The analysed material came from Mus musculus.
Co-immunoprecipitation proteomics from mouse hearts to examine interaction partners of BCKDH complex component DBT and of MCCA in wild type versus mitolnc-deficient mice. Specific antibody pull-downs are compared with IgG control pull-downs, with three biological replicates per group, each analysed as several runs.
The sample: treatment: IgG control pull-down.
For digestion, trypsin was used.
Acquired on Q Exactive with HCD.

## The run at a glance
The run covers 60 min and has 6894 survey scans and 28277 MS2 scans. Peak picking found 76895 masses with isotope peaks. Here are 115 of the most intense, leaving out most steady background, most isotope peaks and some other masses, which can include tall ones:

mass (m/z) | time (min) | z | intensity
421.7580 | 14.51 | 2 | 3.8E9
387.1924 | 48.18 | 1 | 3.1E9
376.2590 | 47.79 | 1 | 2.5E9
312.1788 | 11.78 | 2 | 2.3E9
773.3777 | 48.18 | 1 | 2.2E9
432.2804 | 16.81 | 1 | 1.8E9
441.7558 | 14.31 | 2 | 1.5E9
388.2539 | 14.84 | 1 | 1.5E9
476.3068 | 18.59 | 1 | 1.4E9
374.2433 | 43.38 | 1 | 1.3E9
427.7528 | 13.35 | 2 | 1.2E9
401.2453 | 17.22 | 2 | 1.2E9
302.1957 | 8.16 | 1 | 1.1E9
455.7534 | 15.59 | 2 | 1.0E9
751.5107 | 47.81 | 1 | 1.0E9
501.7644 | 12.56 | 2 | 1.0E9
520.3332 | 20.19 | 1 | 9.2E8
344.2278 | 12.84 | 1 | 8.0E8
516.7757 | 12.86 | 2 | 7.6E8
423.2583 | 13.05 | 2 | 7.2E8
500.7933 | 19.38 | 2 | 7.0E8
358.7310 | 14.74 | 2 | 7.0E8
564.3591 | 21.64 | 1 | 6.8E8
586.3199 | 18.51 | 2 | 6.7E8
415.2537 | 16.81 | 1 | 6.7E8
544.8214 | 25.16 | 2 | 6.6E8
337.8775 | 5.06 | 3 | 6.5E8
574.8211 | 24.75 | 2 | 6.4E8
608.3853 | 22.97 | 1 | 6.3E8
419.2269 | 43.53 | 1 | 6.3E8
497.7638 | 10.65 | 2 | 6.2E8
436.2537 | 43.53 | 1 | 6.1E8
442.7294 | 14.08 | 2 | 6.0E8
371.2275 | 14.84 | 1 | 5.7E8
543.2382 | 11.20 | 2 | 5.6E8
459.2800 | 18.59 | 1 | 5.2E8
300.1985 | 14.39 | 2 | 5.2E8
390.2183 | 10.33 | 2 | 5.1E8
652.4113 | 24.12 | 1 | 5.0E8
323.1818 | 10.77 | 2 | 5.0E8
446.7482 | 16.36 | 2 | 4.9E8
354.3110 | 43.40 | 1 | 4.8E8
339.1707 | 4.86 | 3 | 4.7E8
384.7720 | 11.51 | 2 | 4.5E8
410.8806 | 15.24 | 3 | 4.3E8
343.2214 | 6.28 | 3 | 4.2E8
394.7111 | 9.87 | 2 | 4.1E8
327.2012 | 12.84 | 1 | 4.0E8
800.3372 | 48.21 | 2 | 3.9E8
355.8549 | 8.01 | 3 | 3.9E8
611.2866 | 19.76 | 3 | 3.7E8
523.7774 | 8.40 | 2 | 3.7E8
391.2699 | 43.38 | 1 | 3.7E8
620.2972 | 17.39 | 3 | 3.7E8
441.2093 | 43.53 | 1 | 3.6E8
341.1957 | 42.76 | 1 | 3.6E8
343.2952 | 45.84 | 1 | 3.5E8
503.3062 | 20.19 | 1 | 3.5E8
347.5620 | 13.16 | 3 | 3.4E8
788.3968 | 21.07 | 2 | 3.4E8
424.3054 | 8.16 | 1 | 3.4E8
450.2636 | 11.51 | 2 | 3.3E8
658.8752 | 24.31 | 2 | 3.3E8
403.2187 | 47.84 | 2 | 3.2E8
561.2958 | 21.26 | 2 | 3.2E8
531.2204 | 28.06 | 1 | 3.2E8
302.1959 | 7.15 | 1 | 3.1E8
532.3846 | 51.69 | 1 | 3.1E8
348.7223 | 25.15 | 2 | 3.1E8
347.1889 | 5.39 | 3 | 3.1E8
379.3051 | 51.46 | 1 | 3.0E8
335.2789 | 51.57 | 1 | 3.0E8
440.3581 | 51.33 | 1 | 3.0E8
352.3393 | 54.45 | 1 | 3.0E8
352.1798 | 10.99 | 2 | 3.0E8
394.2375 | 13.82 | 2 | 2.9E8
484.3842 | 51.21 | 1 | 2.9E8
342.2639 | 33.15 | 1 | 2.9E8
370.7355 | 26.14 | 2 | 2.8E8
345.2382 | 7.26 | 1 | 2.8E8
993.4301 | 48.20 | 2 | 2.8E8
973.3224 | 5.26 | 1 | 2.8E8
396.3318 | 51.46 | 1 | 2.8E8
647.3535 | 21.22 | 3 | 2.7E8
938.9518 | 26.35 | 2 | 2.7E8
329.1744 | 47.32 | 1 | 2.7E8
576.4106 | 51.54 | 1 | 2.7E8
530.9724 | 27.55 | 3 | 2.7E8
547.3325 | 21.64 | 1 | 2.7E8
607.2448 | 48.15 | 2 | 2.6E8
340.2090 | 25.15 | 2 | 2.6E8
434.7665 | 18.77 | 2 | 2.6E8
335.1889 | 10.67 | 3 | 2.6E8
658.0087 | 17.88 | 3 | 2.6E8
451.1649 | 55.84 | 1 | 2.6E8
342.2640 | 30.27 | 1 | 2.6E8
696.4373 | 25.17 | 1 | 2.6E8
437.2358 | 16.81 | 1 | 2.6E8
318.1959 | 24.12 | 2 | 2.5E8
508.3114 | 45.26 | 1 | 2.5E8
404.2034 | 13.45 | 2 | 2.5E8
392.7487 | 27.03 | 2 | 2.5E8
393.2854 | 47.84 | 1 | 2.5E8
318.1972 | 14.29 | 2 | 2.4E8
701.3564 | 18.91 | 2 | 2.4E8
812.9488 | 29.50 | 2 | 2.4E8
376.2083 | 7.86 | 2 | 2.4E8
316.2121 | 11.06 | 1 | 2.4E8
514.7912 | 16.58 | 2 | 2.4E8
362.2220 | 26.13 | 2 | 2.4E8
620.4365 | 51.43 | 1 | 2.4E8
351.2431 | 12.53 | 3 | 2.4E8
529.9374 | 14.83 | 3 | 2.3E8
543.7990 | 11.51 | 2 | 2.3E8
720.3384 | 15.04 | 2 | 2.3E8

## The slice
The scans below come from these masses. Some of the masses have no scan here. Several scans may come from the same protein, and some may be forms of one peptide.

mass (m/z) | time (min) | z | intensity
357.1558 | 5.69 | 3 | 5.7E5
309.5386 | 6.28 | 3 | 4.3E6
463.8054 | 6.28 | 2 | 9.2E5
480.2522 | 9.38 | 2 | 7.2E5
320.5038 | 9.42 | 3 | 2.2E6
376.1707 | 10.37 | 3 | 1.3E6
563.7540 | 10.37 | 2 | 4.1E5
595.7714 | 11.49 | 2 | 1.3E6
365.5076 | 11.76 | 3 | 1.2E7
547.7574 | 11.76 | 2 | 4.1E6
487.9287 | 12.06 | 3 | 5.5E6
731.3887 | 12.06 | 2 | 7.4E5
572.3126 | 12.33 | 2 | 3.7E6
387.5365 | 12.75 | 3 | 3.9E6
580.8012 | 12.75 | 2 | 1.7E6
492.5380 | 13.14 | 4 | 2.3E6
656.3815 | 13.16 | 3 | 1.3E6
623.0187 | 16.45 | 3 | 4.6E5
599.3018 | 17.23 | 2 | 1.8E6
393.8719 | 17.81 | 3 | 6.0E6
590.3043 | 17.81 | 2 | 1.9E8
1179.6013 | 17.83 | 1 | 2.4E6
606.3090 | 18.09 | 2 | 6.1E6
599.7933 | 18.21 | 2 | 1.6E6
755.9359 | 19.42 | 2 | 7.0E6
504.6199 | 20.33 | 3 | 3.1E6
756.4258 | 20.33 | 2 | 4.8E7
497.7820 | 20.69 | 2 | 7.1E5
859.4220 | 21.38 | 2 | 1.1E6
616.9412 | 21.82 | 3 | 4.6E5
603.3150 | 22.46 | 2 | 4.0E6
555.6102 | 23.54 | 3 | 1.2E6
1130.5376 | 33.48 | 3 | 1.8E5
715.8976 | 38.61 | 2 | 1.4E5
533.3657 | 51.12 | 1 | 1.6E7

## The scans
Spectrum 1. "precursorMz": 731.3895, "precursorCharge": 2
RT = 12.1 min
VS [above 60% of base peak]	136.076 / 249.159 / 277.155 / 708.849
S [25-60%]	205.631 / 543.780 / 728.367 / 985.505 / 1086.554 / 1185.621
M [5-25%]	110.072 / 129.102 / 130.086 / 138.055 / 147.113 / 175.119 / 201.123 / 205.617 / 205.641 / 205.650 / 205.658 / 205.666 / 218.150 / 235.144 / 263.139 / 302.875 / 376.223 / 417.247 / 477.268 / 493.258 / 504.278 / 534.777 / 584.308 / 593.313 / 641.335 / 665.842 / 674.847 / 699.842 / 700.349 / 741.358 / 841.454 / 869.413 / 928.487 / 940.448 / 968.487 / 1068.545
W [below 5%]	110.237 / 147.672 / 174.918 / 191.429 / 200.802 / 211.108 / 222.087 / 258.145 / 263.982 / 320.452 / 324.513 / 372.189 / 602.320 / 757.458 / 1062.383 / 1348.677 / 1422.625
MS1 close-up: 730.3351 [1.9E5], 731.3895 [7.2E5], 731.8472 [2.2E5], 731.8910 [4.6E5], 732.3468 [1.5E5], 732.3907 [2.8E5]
Sequence: IYVTGSLSHSAQAK [99%]
From: Vitronectin (Vtn, P29788)
Ions assigned: y1 = 147.113, y2 = 218.150, y4 = 417.247, y5 = 504.278, y6 = 641.335, y7 = 728.367, y8 = 841.454, y9 = 928.487, y10 = 985.505, y10++ = 493.258, y11 = 1086.554, y11++ = 543.780, y12 = 1185.621, y12++ = 593.313, y13 = 1348.677, y13++ = 674.847, b2 = 277.155, b3 = 376.223, b4 = 477.268, y1-H2O = 129.102, y1-NH3 = 130.086, y2-NH3 = 201.123, y10-NH3 = 968.487, y11-H2O = 1068.545, y11-H2O++ = 534.777, y12-H2O++ = 584.308, y13-H2O++ = 665.842, a2 = 249.159, int. YV-CO = 235.144, int. VTG = 258.145, int. YV = 263.139, imm H = 110.072, imm Y = 136.076

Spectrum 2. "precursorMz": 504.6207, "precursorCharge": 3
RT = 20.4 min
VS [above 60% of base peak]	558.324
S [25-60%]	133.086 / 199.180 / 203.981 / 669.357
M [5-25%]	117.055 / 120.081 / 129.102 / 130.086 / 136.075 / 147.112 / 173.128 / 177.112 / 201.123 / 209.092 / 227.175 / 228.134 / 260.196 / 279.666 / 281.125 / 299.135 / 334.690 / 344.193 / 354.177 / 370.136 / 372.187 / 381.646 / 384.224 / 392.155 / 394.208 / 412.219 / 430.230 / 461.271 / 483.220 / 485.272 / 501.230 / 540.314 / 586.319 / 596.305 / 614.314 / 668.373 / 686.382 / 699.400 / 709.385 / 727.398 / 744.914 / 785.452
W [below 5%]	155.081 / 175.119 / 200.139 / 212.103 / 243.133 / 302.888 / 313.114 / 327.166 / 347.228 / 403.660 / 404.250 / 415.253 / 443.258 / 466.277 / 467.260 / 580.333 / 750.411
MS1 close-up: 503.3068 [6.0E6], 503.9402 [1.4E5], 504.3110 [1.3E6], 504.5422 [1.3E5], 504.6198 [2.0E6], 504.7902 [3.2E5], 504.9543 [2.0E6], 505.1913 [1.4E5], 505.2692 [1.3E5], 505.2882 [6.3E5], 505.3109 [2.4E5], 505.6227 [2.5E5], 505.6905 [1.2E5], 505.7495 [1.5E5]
Sequence: LLESGGGLVQPGGSLK [99%]
From: Igh protein (Igh, Q4V9Z4)
Ions assigned: y1 = 147.112, y2 = 260.196, y3 = 347.228, y4 = 404.250, y5 = 461.271, y6 = 558.324, y6++ = 279.666, y7 = 686.382, y8 = 785.452, b2 = 227.175, b7 = 614.314, b8 = 727.398, y1-H2O = 129.102, y1-NH3 = 130.086, y6-H2O = 540.314, y7-H2O = 668.373, y7-NH3 = 669.357, y7-H2O++ = 334.690, y8-H2O++ = 384.224, b7-H2O = 596.305, b8-H2O = 709.385, a2 = 199.180, a7 = 586.319, a8 = 699.400, int. PG = 155.081, int. SL-CO = 173.128, int. VQ-CO = 200.139, int. SL = 201.123, int. PGG = 212.103, int. VQ = 228.134, int. LE = 243.133, int. PGGS = 299.135, int. PGGSL = 412.219

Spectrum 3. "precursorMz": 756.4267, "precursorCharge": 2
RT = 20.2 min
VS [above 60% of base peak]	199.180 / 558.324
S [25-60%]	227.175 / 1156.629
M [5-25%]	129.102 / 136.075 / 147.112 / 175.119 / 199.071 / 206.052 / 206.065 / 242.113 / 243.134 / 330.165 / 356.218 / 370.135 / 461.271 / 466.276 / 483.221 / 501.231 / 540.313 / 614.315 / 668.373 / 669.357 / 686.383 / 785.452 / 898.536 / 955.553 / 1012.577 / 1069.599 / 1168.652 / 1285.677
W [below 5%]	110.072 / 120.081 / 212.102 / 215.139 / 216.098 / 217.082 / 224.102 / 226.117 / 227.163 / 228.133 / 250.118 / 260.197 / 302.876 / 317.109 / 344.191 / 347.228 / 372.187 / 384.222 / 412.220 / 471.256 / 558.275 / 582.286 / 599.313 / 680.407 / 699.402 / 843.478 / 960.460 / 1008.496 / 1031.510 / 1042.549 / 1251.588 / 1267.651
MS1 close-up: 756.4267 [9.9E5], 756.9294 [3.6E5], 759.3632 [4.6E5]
Same neutral mass as scan 2, in a different charge state and at about the same time. The peaks in common include scan 2's b7, y1, y2, y3, y5, y6, y7 and y8.
Sequence: LLESGGGLVQPGGSLK [99%]
From: Igh protein (Igh, Q4V9Z4)
Ions assigned: y1 = 147.112, y2 = 260.197, y3 = 347.228, y5 = 461.271, y6 = 558.324, y7 = 686.383, y8 = 785.452, y9 = 898.536, y10 = 955.553, y11 = 1012.577, y12 = 1069.599, y13 = 1156.629, y14 = 1285.677, b2 = 227.175, b3 = 356.218, b7 = 614.315, y1-H2O = 129.102, y6-H2O = 540.313, y7-H2O = 668.373, y7-NH3 = 669.357, y8-H2O++ = 384.222, a2 = 199.180, int. ES-H2O = 199.071, int. PGG = 212.102, int. LE-CO = 215.139, int. ES = 217.082, int. QP = 226.117, int. VQ = 228.133, int. LE = 243.134, int. LES = 330.165, int. PGGSL = 412.220

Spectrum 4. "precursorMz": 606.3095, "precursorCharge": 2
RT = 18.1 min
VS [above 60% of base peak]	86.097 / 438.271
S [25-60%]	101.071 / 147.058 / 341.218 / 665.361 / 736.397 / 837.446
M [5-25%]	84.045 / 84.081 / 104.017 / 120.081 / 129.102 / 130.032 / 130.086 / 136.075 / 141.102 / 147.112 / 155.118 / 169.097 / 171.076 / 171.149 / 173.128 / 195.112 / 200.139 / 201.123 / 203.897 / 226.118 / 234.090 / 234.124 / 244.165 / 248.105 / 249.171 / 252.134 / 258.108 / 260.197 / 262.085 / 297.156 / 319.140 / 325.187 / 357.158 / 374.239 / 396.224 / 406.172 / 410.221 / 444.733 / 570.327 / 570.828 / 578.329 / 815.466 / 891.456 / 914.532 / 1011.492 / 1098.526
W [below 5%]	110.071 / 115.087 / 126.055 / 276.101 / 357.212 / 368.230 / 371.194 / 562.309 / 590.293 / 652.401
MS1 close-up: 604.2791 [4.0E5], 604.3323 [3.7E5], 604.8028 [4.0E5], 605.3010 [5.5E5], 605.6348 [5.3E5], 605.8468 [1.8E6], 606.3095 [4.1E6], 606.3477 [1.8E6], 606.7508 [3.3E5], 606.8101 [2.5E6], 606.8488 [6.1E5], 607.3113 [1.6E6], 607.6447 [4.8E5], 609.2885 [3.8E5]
Sequence: LSC(+71.04)TASGFNIK [90%]
From: Igh protein (Igh, Q505N9)
Ions assigned: y1 = 147.112, y2 = 260.197, y3 = 374.239, y5 = 578.329, y6 = 665.361, y7 = 736.397, y8 = 837.446, y9 = 1011.492, y10 = 1098.526, b2 = 201.123, y1-H2O = 129.102, y1-NH3 = 130.086, y3-NH3 = 357.212, y8-H2O++ = 410.221, b3-H2O = 357.158, a2 = 173.128, int. GFN = 319.140, int. SGFN = 406.172, imm K-NH3 = 84.081, imm L/I = 86.097, imm F = 120.081

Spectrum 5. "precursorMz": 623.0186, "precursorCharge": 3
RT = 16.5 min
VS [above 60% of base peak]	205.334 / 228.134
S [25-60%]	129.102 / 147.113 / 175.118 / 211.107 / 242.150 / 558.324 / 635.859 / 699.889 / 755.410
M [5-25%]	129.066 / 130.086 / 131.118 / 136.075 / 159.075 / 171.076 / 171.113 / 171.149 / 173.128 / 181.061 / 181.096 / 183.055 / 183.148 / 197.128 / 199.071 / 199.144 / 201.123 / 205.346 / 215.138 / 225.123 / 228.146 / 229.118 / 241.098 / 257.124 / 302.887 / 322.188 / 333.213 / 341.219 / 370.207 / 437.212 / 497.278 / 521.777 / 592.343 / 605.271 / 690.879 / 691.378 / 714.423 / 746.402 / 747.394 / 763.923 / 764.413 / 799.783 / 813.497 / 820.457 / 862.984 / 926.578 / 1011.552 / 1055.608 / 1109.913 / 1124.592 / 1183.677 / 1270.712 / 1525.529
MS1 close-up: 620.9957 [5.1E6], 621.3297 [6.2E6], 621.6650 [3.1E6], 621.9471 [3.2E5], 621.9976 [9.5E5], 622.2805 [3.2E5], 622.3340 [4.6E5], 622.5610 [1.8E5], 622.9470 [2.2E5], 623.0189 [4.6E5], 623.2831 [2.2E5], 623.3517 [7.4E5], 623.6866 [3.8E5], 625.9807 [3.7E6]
Sequence: VQLQQSGAELVRPGASVK [99%]
From: Igh protein (Igh, Q505N9)
Ions assigned: y1 = 147.113, y3 = 333.213, y6 = 558.324, y7 = 714.423, y8 = 813.497, y9 = 926.578, y12 = 1183.677, y12++ = 592.343, y13 = 1270.712, y13++ = 635.859, y14++ = 699.889, y15++ = 763.923, y16++ = 820.457, b2 = 228.134, b3 = 341.219, y1-H2O = 129.102, y1-NH3 = 130.086, y14-H2O++ = 690.879, y14-NH3++ = 691.378, y15-NH3++ = 755.410, b2-NH3 = 211.107, int. GA = 129.066, int. AS = 159.075, int. QL = 242.150, int. QQ = 257.124, int. QLQ = 370.207

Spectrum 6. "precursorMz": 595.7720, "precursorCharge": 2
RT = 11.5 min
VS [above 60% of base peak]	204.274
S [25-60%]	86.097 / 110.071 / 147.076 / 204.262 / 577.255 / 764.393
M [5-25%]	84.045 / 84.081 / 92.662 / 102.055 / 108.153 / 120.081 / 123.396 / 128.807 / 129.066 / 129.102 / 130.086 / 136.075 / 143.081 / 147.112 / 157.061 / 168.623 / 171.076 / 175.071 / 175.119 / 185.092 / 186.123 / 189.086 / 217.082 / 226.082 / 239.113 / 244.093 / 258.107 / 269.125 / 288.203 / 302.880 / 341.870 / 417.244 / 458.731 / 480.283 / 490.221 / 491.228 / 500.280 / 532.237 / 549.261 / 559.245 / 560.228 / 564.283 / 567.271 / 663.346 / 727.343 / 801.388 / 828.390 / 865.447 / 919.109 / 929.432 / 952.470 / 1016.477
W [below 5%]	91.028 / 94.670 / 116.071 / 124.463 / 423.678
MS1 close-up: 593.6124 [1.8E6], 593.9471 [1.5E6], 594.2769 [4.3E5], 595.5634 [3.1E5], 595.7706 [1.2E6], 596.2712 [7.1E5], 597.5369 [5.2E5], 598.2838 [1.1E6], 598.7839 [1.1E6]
Sequence: SSSTTYM(+15.99)ELR [75%]; else none of these [25%]
Ions assigned: y1 = 175.119, y2 = 288.203, y3 = 417.244, y4 = 564.283, y5 = 727.343, y6 = 828.390, y7 = 929.432, y8 = 1016.477, b2 = 175.071, y4-CH4SO = 500.280, y5-CH4SO = 663.346, y6-CH4SO = 764.393, y8-CH4SO = 952.470, b2-H2O = 157.061, b3-H2O = 244.093, a2 = 147.076, imm E-H2O = 84.045, imm L/I = 86.097, imm E = 102.055, imm Y = 136.075

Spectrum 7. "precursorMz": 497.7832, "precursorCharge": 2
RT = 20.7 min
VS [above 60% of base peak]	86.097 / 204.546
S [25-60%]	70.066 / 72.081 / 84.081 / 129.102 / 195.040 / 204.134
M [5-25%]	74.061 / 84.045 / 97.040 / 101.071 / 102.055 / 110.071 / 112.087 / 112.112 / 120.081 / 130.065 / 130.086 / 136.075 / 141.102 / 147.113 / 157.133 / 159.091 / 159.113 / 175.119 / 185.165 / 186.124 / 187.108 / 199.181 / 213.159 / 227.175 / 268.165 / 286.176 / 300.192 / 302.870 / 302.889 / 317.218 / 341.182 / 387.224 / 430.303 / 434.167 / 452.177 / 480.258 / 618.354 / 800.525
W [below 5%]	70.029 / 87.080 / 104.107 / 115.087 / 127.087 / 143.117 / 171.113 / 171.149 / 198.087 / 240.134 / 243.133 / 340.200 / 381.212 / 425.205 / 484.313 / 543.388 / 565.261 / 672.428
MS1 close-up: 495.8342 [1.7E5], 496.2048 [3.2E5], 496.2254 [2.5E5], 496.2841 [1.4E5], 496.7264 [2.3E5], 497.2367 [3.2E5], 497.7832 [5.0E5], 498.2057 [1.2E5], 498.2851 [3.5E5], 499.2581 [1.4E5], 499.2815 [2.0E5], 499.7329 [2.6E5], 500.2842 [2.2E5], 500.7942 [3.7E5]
Sequence: GDKELLIGK with a sodium ion in place of a proton (+21.982 Da) (unlocalised) [90%]
From: Fibrinogen alpha chain (Fga, E9PV24)
Ions assigned: y1 = 147.113, y2 = 204.134, y3 = 317.218, y4 = 430.303, y5 = 543.388, y6 = 672.428, y7 = 800.525, b2 = 195.040, b4 = 452.177, b5 = 565.261, y1-H2O = 129.102, y1-NH3 = 130.086, y2-H2O = 186.124, y2-NH3 = 187.108, y3-NH3 = 300.192, b4-H2O = 434.167, int. KELL = 484.313, imm E-H2O = 84.045, imm K-NH3 = 84.081, imm L/I = 86.097, imm E = 102.055

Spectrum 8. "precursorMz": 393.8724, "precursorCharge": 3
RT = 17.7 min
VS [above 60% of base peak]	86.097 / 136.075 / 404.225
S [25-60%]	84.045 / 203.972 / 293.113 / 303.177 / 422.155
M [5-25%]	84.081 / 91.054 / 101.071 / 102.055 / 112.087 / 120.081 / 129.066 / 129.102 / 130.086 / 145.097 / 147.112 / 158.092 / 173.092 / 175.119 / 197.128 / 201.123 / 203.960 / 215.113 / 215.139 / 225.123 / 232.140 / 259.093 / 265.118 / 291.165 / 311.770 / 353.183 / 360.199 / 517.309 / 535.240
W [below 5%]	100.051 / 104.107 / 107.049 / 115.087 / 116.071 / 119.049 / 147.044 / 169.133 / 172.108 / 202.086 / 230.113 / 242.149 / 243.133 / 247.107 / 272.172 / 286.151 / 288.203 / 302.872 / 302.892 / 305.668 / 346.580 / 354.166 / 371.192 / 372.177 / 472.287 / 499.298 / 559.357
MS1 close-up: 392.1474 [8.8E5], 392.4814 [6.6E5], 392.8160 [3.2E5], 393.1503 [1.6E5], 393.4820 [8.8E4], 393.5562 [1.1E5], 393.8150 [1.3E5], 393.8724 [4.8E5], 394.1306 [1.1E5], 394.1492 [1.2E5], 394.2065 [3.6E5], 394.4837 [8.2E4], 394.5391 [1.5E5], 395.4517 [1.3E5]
Sequence: YEELQITAGR [99%]
From: Keratin, type II cytoskeletal 1 (KRT1, P04264, Homo sapiens) (or a close relative), a common contaminant
Ions assigned: y1 = 175.119, y2 = 232.140, y3 = 303.177, y4 = 404.225, y5 = 517.309, b2 = 293.113, b3 = 422.155, b4 = 535.240, y1-NH3 = 158.092, y2-NH3 = 215.113, y3-NH3 = 286.151, y5-H2O = 499.298, a2 = 265.118, int. AG = 129.066, int. TA-CO = 145.097, int. TA = 173.092, int. IT-H2O = 197.128, int. IT = 215.139, int. EL-H2O = 225.123, int. TAG = 230.113, int. LQ = 242.149, int. EL = 243.133, int. EE = 259.093, int. ELQ-H2O = 353.183, int. EEL-H2O = 354.166, int. ELQ = 371.192, int. EEL = 372.177, imm E-H2O = 84.045, imm L/I = 86.097, imm Q = 101.071, imm E = 102.055, imm R-NH3 = 112.087, imm Y = 136.075

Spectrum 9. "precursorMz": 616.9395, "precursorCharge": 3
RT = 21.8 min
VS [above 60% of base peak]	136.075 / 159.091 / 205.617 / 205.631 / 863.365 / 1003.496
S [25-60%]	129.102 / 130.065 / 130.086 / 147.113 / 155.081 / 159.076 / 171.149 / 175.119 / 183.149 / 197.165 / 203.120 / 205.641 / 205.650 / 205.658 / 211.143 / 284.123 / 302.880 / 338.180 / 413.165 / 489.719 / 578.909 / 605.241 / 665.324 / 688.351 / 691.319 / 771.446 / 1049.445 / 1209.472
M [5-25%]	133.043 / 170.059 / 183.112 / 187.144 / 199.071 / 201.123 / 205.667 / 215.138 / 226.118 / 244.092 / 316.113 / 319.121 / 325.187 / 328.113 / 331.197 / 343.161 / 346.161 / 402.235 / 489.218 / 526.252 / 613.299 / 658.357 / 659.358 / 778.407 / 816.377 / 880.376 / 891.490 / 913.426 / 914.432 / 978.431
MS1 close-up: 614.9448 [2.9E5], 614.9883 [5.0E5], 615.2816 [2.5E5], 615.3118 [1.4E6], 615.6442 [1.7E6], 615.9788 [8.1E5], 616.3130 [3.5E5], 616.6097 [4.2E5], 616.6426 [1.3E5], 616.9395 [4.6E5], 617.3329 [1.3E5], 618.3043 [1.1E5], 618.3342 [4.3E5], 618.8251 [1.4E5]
Sequence: LPGEELC(+57.02)WGDSHEYR at M+1 [99%]
From: ADAMTS-like 5 (Adamtsl5, D3Z689)
Ions assigned: y1 = 175.119, y2 = 338.180, y5 = 691.319, y5++ = 346.161, y7 = 863.365, y8 = 1049.445, y9 = 1209.472, y9++ = 605.241, y14+++ = 578.909, b2 = 211.143, b5 = 526.252, a2 = 183.149, int. PGE = 284.123, int. GEE = 316.113, int. PGEE = 413.165, imm C(cam) = 133.043, imm Y = 136.075, imm W = 159.091

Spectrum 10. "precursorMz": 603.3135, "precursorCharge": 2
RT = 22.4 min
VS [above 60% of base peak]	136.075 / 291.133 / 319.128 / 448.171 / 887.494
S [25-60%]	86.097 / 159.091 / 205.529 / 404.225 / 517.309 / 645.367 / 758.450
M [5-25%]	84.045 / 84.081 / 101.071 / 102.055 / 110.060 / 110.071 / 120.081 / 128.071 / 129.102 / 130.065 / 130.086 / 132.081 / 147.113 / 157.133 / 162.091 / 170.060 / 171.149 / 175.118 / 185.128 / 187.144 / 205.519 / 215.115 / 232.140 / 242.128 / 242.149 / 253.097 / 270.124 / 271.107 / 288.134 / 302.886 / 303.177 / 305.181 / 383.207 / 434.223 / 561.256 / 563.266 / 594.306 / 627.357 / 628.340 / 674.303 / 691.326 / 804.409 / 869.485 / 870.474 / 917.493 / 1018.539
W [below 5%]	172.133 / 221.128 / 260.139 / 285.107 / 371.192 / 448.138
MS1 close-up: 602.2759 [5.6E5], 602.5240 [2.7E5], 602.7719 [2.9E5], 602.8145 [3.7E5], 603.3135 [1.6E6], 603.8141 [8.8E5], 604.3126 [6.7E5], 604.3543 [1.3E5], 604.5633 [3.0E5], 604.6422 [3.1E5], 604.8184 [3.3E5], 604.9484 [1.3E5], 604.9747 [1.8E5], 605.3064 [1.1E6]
Compared with scan 8, this peptide measures about 26.02 Da heavier. The peaks in common include that scan's y1, y2, y3, y4 and y5. Shifted by that mass: scan 8's b2 to 319.128, b3 to 448.171, b4 to 561.256.
Sequence: (+26.02)-YEELQITAGR [85%]; else none of these [15%]
From: Keratin, type II cytoskeletal 1 (KRT1, P04264, Homo sapiens) (or a close relative), a common contaminant
Ions assigned: y1 = 175.118, y2 = 232.140, y3 = 303.177, y4 = 404.225, y5 = 517.309, y6 = 645.367, y7 = 758.450, y8 = 887.494, b2 = 319.128, b3 = 448.171, b4 = 561.256, y2-NH3 = 215.115, y6-H2O = 627.357, y6-NH3 = 628.340, y8-H2O = 869.485, y8-NH3 = 870.474, a1 = 162.091, a2 = 291.133, p-H2O++ = 594.306, int. LQ = 242.149, int. ELQ = 371.192, imm E-H2O = 84.045, imm L/I = 86.097, imm Q = 101.071, imm E = 102.055, imm Y = 136.075

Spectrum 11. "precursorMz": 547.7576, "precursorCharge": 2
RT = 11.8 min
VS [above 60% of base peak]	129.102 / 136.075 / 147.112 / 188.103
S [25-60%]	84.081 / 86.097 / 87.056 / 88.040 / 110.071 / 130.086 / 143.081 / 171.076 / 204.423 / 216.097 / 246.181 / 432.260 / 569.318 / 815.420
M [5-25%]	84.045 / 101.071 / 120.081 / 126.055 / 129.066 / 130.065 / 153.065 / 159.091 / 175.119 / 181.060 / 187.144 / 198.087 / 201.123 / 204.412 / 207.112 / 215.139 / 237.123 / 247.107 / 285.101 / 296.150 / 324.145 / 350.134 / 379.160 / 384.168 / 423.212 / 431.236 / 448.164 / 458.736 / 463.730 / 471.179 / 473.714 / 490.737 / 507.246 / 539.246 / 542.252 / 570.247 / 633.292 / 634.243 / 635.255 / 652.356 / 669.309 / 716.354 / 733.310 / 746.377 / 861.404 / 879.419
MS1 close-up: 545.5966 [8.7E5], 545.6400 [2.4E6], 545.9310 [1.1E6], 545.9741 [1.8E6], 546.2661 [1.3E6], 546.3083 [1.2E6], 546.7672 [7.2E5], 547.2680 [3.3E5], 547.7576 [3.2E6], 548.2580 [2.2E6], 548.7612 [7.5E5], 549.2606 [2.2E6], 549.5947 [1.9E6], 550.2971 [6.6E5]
Sequence: NTYM(+15.99)HWVK [99%]
From: a variant or close relative of Igh protein (Igh, Q505N9)
Ions assigned: y1 = 147.112, y2 = 246.181, y3 = 432.260, y4 = 569.318, y5 = 716.354, y6 = 879.419, y7++ = 490.737, b2 = 216.097, b3 = 379.160, y1-H2O = 129.102, y1-NH3 = 130.086, y5-CH4SO = 652.356, y6-CH4SO = 815.420, y7-CH4SO++ = 458.736, b2-H2O = 198.087, a1 = 87.056, a2 = 188.103, p-NH3++ = 539.246, int. M(+15.99)H = 285.101, int. HW-CO = 296.150, int. HW = 324.145, int. HWV = 423.212, int. YM(+15.99)H = 448.164, int. M(+15.99)HW = 471.179, int. M(+15.99)HWV = 570.247, int. YM(+15.99)HW = 634.243, imm K-NH3 = 84.081, imm H = 110.071, imm Y = 136.075, imm W = 159.091

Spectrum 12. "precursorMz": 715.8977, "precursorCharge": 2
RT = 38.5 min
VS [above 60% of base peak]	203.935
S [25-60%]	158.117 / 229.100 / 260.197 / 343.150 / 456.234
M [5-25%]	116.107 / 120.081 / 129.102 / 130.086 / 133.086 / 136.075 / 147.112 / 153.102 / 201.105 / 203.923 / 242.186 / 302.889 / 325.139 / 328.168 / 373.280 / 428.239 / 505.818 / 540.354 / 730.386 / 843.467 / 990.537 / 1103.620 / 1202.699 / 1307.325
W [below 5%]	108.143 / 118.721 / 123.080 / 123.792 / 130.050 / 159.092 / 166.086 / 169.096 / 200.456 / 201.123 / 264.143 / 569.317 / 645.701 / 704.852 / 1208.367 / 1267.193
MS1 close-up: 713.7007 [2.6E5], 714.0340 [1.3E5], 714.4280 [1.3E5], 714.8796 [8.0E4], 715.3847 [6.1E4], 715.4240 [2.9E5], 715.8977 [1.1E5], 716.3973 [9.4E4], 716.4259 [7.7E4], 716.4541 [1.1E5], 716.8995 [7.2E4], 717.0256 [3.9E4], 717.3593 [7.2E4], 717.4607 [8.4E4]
Sequence: no peptide assigned

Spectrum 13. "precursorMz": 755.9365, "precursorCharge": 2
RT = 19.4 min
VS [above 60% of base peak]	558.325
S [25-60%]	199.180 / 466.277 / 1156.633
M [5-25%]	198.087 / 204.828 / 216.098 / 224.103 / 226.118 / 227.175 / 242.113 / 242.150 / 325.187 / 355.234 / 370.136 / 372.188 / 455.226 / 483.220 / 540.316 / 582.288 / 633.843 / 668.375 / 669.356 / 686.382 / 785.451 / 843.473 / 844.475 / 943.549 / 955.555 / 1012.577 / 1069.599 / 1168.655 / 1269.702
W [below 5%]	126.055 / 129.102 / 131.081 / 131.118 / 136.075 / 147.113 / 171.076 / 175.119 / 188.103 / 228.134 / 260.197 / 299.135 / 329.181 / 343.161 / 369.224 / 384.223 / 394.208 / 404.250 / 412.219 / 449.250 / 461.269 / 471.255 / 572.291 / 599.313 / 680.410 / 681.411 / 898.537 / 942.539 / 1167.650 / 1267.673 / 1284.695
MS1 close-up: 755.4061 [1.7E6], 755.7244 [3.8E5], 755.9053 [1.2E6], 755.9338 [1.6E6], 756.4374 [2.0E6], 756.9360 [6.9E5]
Sequence: LLQSGGGLVQPGGSLK [99%]
From: a variant or close relative of Igh protein (Igh, Q4V9Z4)
Ions assigned: y1 = 147.113, y2 = 260.197, y4 = 404.250, y5 = 461.269, y6 = 558.325, y7 = 686.382, y8 = 785.451, y9 = 898.537, y10 = 955.555, y11 = 1012.577, y12 = 1069.599, y13 = 1156.633, y14 = 1284.695, b2 = 227.175, b3 = 355.234, y1-H2O = 129.102, y6-H2O = 540.316, y7-H2O = 668.375, y7-NH3 = 669.356, y8-H2O++ = 384.223, y14-NH3 = 1267.673, y14-H2O++ = 633.843, a2 = 199.180, int. QS-CO = 188.103, int. QS-H2O = 198.087, int. QS = 216.098, int. QP = 226.118, int. VQ = 228.134, int. LQ = 242.150, int. PGGS = 299.135, int. VQP = 325.187, int. LQS = 329.181, int. PGGSL = 412.219

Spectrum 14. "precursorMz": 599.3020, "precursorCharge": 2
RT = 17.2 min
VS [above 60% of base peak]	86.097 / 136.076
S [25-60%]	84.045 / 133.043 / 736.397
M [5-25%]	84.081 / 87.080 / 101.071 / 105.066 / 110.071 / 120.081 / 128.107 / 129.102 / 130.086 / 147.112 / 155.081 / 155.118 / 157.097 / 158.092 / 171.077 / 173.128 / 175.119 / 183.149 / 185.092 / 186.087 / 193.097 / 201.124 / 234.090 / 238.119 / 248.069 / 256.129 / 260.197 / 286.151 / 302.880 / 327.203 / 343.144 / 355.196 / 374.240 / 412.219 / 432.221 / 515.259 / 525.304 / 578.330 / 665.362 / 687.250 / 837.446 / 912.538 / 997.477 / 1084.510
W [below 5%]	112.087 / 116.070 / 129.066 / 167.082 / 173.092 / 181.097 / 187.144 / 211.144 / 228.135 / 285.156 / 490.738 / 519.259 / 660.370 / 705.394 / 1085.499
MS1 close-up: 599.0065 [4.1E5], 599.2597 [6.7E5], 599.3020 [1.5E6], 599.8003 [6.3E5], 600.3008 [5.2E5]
Against scan 4, this peptide measures about 14.01 Da lighter. The peaks in common include scan 4's b2, y1, y2, y3, y5, y6, y7 and y8. Moved by the same mass: that scan's y9 to 997.477, y10 to 1084.510.
Sequence: LSC(+57.02)TASGFNIK [99%]
From: Igh protein (Igh, Q505N9)
Ions assigned: y1 = 147.112, y2 = 260.197, y3 = 374.240, y5 = 578.330, y6 = 665.362, y7 = 736.397, y8 = 837.446, y9 = 997.477, y10 = 1084.510, b2 = 201.124, y1-H2O = 129.102, y1-NH3 = 130.086, b3-H2O = 343.144, a2 = 173.128, int. GFNI = 432.221, imm K-NH3 = 84.081, imm L/I = 86.097, imm F = 120.081, imm C(cam) = 133.043

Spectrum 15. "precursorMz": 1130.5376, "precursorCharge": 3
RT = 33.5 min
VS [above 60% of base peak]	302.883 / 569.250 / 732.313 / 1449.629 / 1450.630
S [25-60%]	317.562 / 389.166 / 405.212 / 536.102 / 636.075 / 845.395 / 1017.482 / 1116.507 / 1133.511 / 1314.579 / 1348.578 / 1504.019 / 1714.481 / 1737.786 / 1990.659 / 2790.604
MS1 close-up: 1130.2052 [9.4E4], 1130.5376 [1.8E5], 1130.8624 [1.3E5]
Sequence: ATITADTSSNTAYLQLSSLTSEDTAIYYC(+57.02)AR at M+2 [60%]; else none of these [40%]
From: Igh protein (Igh, Q505N9), if the peptide is right
Ions assigned: y4 = 569.250, y5 = 732.313, y6 = 845.395, y8 = 1017.482, y11 = 1348.578, y12 = 1449.629, b12-H2O = 1116.507, int. TADT = 389.166, int. YLQ = 405.212, y12 13C = 1450.630

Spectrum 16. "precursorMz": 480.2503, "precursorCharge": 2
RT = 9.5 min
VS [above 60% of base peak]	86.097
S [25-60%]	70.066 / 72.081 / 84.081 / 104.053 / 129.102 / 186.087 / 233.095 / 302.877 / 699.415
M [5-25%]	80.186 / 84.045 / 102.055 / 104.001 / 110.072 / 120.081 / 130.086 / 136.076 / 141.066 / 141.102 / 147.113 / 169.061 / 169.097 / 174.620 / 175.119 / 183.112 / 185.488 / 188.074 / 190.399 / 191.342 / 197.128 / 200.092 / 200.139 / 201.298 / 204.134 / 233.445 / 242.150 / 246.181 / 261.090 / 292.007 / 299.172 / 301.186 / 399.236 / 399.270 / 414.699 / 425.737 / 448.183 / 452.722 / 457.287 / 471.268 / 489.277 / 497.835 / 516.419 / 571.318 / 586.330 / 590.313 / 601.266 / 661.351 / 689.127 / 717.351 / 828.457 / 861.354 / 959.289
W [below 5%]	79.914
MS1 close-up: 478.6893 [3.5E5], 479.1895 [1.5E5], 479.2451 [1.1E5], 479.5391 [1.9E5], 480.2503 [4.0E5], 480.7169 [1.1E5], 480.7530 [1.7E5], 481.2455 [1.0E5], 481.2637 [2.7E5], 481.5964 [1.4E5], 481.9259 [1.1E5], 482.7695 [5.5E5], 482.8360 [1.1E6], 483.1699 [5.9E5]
Sequence: MELERPGK [90%]
From: Fibrinogen alpha chain (Fga, E9PV24)
Ions assigned: y1 = 147.113, y2 = 204.134, y3 = 301.186, y4 = 457.287, y5 = 586.330, y6 = 699.415, y7 = 828.457, b2 = 261.090, y1-H2O = 129.102, y1-NH3 = 130.086, a2 = 233.095, int. LER = 399.236, imm P = 70.066, imm E-H2O = 84.045, imm K-NH3 = 84.081, imm L/I = 86.097, imm E = 102.055, imm M = 104.053

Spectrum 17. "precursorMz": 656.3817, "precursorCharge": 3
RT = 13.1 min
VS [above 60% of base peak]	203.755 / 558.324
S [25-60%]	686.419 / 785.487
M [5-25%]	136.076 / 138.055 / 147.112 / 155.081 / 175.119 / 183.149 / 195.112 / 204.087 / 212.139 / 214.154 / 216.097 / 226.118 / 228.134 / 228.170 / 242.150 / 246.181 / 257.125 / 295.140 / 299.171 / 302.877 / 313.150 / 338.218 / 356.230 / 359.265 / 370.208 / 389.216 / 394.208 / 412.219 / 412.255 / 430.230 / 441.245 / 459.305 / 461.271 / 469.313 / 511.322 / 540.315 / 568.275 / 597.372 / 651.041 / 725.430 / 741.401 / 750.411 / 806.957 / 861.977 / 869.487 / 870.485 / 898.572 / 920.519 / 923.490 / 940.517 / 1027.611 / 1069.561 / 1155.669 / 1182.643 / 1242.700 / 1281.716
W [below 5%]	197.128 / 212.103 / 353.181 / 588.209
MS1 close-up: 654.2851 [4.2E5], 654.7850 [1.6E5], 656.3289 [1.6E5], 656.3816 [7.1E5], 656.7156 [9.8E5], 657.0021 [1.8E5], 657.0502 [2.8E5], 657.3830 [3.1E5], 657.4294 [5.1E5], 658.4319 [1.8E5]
Sequence: KVQLQQSGAELVKPGASVK [99%]
From: Igh protein (Igh, Q8VCX4)
Ions assigned: y1 = 147.112, y2 = 246.181, y5 = 461.271, y6 = 558.324, y7 = 686.419, y8 = 785.487, y9 = 898.572, y10 = 1027.611, y12 = 1155.669, y13 = 1242.700, y17++ = 870.485, b2 = 228.170, b3 = 356.230, b4 = 469.313, b5 = 597.372, b6 = 725.430, b8 = 869.487, b9 = 940.517, b10 = 1069.561, b11 = 1182.643, b12 = 1281.716, y6-H2O = 540.315, y15-NH3++ = 741.401, y17-NH3++ = 861.977, b3-H2O = 338.218, b9-NH3 = 923.490, int. PG = 155.081, int. QL-CO = 214.154, int. QS = 216.097, int. PGA = 226.118, int. VQ = 228.134, int. QL = 242.150, int. QQ = 257.125, int. PGAS = 313.150, int. QLQ = 370.208, int. PGASV = 412.219

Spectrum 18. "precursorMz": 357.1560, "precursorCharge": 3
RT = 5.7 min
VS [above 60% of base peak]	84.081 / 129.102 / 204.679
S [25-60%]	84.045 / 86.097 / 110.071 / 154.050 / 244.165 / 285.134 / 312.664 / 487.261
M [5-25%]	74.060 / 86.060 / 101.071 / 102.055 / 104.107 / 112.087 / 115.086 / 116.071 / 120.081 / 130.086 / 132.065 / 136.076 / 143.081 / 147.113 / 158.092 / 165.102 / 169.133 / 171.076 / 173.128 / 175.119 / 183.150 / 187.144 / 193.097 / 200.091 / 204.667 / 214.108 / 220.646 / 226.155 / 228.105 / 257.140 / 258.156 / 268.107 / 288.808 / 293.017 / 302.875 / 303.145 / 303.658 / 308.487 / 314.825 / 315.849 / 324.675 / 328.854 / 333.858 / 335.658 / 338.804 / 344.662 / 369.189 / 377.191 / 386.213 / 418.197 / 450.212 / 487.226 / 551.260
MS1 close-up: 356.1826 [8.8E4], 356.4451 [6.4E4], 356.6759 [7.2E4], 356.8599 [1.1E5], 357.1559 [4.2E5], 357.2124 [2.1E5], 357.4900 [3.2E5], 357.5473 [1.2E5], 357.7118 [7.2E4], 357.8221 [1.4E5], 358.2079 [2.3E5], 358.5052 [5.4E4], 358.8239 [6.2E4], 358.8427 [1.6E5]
Sequence: SM(+15.99)FHTQM(+15.99)R [90%]
From: Histone-lysine N-methyltransferase Smyd1 (Smyd1, P97443)
Ions assigned: y1 = 175.119, y3 = 450.212, y4 = 551.260, y5++ = 344.662, y6++ = 418.197, y1-NH3 = 158.092, y2-CH4SO = 258.156, y3-CH4SO = 386.213, y4-CH4SO = 487.261, y5-CH4SO++ = 312.664, y5-H2O++ = 335.658, b2-CH4SO = 171.076, imm T = 74.060, imm Q-NH3 = 84.045, imm Q = 101.071, imm H = 110.071, imm R-NH3 = 112.087, imm F = 120.081

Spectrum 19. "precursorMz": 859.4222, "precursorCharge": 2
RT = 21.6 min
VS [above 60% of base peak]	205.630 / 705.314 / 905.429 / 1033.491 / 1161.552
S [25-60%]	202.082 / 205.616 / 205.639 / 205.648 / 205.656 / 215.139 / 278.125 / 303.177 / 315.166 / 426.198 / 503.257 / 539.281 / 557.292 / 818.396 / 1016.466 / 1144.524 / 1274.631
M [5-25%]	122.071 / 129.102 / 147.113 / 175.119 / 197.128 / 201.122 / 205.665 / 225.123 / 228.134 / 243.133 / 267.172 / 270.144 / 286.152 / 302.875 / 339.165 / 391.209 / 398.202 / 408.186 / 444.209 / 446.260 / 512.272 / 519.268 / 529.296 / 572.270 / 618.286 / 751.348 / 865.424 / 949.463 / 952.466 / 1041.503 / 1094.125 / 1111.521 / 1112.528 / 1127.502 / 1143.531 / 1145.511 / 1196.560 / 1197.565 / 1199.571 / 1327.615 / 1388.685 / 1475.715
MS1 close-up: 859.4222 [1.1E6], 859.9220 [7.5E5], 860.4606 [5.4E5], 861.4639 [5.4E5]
Sequence: Q(+0.98)ISNLQQSISDAEQR [99%]
From: Keratin, type II cytoskeletal 1 (KRT1, P04264, Homo sapiens) (or a close relative), a common contaminant
Ions assigned: y1 = 175.119, y2 = 303.177, y4 = 503.257, y5 = 618.286, y6 = 705.314, y7 = 818.396, y8 = 905.429, y9 = 1033.491, y10 = 1161.552, y11 = 1274.631, y12 = 1388.685, y13 = 1475.715, b2 = 243.133, b4 = 444.209, b5 = 557.292, y2-NH3 = 286.152, y9-NH3 = 1016.466, y10-H2O = 1143.531, y10-NH3 = 1144.524, y10-H2O++ = 572.270, b2-H2O = 225.123, b4-H2O = 426.198, b5-H2O = 539.281, b11-H2O = 1197.565, a2 = 215.139, a5 = 529.296, int. IS = 201.122, int. SN = 202.082, int. NL = 228.134, int. ISN = 315.166

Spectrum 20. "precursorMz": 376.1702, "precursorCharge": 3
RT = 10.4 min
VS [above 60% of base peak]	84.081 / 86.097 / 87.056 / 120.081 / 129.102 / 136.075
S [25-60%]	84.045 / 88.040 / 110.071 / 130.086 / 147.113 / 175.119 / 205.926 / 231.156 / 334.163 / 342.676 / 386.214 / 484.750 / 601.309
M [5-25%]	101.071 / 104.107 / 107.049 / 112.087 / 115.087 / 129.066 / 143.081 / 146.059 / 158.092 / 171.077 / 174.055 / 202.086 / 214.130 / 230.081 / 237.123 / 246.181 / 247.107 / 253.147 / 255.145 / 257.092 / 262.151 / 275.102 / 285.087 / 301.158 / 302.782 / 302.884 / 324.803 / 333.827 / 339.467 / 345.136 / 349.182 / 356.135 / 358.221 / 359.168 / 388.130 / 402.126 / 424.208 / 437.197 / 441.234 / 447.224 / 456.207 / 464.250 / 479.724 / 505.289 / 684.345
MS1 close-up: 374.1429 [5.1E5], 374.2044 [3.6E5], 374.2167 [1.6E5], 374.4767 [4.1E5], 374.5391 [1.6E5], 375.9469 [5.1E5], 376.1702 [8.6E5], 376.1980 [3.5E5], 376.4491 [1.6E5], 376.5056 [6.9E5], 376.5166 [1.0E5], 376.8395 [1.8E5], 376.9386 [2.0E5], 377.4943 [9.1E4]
Compared with scan 11, the neutral mass is about 31.99 Da heavier. The peaks in common include that scan's y1 and y2. Shifted by that mass: scan 11's y3 to 464.250, y4 to 601.309.
Sequence: NTYM(+15.99)HW(+31.99)VK [90%]
From: a variant or close relative of Igh protein (Igh, Q505N9)
Ions assigned: y1 = 147.113, y2 = 246.181, y3 = 464.250, y4 = 601.309, y4++ = 301.158, y6++ = 456.207, y1-H2O = 129.102, y1-NH3 = 130.086, y3-NH3 = 447.224, y5-CH4SO = 684.345, y6-CH4SO++ = 424.208, a1 = 87.056, imm K-NH3 = 84.081, imm H = 110.071, imm Y = 136.075

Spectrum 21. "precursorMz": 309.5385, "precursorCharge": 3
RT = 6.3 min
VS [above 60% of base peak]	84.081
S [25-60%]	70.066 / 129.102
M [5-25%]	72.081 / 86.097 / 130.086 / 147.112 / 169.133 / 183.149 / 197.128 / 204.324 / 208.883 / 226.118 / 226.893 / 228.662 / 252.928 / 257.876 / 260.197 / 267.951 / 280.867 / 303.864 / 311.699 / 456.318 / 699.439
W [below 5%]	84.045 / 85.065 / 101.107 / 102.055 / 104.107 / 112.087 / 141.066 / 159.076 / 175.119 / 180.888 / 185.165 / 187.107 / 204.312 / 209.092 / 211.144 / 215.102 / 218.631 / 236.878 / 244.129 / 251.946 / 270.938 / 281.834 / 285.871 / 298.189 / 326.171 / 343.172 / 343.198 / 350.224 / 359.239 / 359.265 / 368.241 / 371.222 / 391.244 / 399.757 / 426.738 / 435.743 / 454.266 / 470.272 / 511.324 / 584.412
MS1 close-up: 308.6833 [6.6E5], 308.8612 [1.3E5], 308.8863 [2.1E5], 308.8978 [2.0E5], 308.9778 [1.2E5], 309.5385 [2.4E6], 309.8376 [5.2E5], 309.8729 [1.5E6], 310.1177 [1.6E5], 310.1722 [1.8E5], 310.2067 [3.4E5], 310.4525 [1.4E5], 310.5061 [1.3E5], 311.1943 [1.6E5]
Sequence: KSALAPVIK [95%]
From: Intraflagellar transport protein 81 homolog (Ift81, O35594)
Ions assigned: y1 = 147.112, y2 = 260.197, y3 = 359.265, y4 = 456.318, y4++ = 228.662, y8++ = 399.757, y1-H2O = 129.102, y1-NH3 = 130.086, y8-NH3++ = 391.244, b5-NH3 = 454.266, a1 = 101.107, p-NH3+++ = 303.864, int. SALA = 343.198, imm P = 70.066, imm V = 72.081, imm K-NH3 = 84.081, imm L/I = 86.097

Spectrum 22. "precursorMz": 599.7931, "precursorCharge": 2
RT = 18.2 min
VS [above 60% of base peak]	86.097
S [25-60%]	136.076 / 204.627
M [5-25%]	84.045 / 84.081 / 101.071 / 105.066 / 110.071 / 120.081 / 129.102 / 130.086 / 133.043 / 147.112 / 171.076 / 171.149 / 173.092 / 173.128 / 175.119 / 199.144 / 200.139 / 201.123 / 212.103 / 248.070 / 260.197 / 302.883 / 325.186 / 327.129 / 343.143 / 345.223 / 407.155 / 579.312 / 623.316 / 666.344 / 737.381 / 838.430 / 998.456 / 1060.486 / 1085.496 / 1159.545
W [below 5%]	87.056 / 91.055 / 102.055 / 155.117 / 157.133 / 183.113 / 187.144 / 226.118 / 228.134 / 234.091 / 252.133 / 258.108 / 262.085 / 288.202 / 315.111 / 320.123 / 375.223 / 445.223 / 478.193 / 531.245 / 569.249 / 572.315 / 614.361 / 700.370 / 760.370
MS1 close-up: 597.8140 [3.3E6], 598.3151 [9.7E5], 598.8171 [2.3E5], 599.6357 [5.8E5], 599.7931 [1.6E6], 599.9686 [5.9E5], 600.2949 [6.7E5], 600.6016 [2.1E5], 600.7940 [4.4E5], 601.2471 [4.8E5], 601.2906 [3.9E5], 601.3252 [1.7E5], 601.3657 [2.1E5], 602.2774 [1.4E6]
Relative to scan 14, this peptide measures about 0.98 Da heavier. The peaks in common include scan 14's b2, y1 and y2. Shifted by that mass: that scan's y3 to 375.223, y5 to 579.312, y6 to 666.344, y7 to 737.381, y8 to 838.430.
Sequence: LSC(+57.02)TASGFN(+0.98)IK [99%]
From: Igh protein (Igh, Q505N9)
Ions assigned: y1 = 147.112, y2 = 260.197, y3 = 375.223, y5 = 579.312, y6 = 666.344, y7 = 737.381, y8 = 838.430, y9 = 998.456, y10 = 1085.496, b2 = 201.123, y1-H2O = 129.102, y1-NH3 = 130.086, b2-H2O = 183.113, b3-H2O = 343.143, a2 = 173.128, int. TA = 173.092, int. C(+57.02)T-CO = 234.091, int. SC(+57.02) = 248.070, int. C(+57.02)T = 262.085, int. GFN(+0.98) = 320.123, int. SGFN(+0.98) = 407.155, imm K-NH3 = 84.081, imm L/I = 86.097, imm F = 120.081, imm C(cam) = 133.043

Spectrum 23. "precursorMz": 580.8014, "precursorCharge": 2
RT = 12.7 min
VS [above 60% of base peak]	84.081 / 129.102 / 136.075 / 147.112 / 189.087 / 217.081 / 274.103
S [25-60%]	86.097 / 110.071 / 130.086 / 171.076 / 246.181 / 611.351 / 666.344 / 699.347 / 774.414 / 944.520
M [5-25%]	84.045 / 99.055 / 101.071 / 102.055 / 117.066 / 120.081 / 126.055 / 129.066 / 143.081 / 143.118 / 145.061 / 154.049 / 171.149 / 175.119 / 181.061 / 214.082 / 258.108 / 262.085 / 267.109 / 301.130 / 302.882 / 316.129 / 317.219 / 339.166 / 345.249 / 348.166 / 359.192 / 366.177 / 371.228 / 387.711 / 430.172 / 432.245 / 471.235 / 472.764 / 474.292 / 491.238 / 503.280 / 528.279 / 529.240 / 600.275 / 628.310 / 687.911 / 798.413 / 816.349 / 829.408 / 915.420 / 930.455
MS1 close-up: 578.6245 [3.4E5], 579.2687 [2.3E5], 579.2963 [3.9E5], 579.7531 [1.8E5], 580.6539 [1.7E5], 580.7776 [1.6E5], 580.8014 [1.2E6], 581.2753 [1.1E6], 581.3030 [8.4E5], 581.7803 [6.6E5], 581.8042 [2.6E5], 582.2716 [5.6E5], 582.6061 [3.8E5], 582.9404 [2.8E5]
Sequence: SEGLYHEVVK [99%]
From: Histone-lysine N-methyltransferase Smyd1 (Smyd1, P97443)
Ions assigned: y1 = 147.112, y2 = 246.181, y3 = 345.249, y4 = 474.292, y5 = 611.351, y6 = 774.414, y6++ = 387.711, y8 = 944.520, y8++ = 472.764, b2 = 217.081, b3 = 274.103, b7 = 816.349, b8 = 915.420, y1-H2O = 129.102, y1-NH3 = 130.086, y9-H2O++ = 528.279, a2 = 189.087, int. HE = 267.109, int. YH = 301.130, int. HEV-H2O = 348.166, int. HEV = 366.177, int. YHE = 430.172, int. GLYH = 471.235, int. YHEV = 529.240, imm E-H2O = 84.045, imm K-NH3 = 84.081, imm L/I = 86.097, imm E = 102.055, imm H = 110.071, imm Y = 136.075

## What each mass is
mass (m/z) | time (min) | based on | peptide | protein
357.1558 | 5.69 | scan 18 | SM(+15.99)FHTQM(+15.99)R | Smyd1
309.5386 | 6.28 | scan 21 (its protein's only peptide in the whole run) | KSALAPVIK | Ift81 (rests on one peptide)
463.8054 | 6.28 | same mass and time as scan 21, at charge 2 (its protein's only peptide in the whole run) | KSALAPVIK | Ift81 (rests on one peptide)
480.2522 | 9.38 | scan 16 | MELERPGK | Fga
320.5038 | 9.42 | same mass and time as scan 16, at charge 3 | MELERPGK | Fga
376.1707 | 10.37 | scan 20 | NTYM(+15.99)HW(+31.99)VK | a variant or close relative of Igh
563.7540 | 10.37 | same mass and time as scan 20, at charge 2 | NTYM(+15.99)HW(+31.99)VK | a variant or close relative of Igh
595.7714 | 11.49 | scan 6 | SSSTTYM(+15.99)ELR (uncertain) | -
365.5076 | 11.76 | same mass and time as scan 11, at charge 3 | NTYM(+15.99)HWVK | a variant or close relative of Igh
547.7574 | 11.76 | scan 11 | NTYM(+15.99)HWVK | a variant or close relative of Igh
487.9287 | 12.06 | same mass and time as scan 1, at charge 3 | IYVTGSLSHSAQAK | Vtn
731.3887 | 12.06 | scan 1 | IYVTGSLSHSAQAK | Vtn
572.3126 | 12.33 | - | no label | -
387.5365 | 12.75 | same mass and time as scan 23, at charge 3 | SEGLYHEVVK | Smyd1
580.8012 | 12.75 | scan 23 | SEGLYHEVVK | Smyd1
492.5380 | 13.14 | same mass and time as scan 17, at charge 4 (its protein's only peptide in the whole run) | KVQLQQSGAELVKPGASVK | Igh (rests on one peptide)
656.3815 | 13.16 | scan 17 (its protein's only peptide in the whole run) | KVQLQQSGAELVKPGASVK | Igh (rests on one peptide)
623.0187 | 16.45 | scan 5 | VQLQQSGAELVRPGASVK | Igh
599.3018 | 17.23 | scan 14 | LSC(+57.02)TASGFNIK | Igh
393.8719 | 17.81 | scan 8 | YEELQITAGR | KRT1 of Homo sapiens (or a close relative), a contaminant
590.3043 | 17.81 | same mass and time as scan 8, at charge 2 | YEELQITAGR | KRT1 of Homo sapiens (or a close relative), a contaminant
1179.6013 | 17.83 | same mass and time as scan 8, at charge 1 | YEELQITAGR | KRT1 of Homo sapiens (or a close relative), a contaminant
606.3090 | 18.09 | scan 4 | LSC(+71.04)TASGFNIK | Igh
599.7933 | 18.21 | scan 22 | LSC(+57.02)TASGFN(+0.98)IK | Igh
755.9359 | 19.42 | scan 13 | LLQSGGGLVQPGGSLK | a variant or close relative of Igh
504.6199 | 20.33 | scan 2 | LLESGGGLVQPGGSLK | Igh
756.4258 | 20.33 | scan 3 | LLESGGGLVQPGGSLK | Igh
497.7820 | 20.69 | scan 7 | GDKELLIGK with a sodium ion in place of a proton (+21.982 Da) (unlocalised) | Fga
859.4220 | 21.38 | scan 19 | Q(+0.98)ISNLQQSISDAEQR | KRT1 of Homo sapiens (or a close relative), a contaminant
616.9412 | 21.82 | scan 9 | LPGEELC(+57.02)WGDSHEYR at M+1 | Adamtsl5
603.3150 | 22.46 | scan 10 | (+26.02)-YEELQITAGR | KRT1 of Homo sapiens (or a close relative), a contaminant
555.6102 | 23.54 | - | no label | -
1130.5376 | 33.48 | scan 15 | ATITADTSSNTAYLQLSSLTSEDTAIYYC(+57.02)AR at M+2 (uncertain) | Igh, if the peptide is right
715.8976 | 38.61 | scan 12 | no label | -
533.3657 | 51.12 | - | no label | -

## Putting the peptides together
- Scans 2, 3 and 13: 2 peptides of Igh protein (Igh, Q4V9Z4) or of its close relatives.
- Scans 4, 5, 11, 14, 20 and 22: 3 peptides of Igh protein (Igh, Q505N9) or of its close relatives. Scan 15 may belong here too.
- Scans 7 and 16: 2 peptides of Fibrinogen alpha chain (Fga, E9PV24). These scans cover residues 260-267 and 385-393 of its 789 residues.
- Scans 8, 10 and 19: 2 peptides of Keratin, type II cytoskeletal 1 (KRT1, P04264, Homo sapiens), a common contaminant. These scans cover residues 377-386 and 418-432 of its 644 residues.
- Scans 18 and 23: 2 peptides of Histone-lysine N-methyltransferase Smyd1 (Smyd1, P97443). These scans cover residues 226-233 and 321-330 of its 490 residues.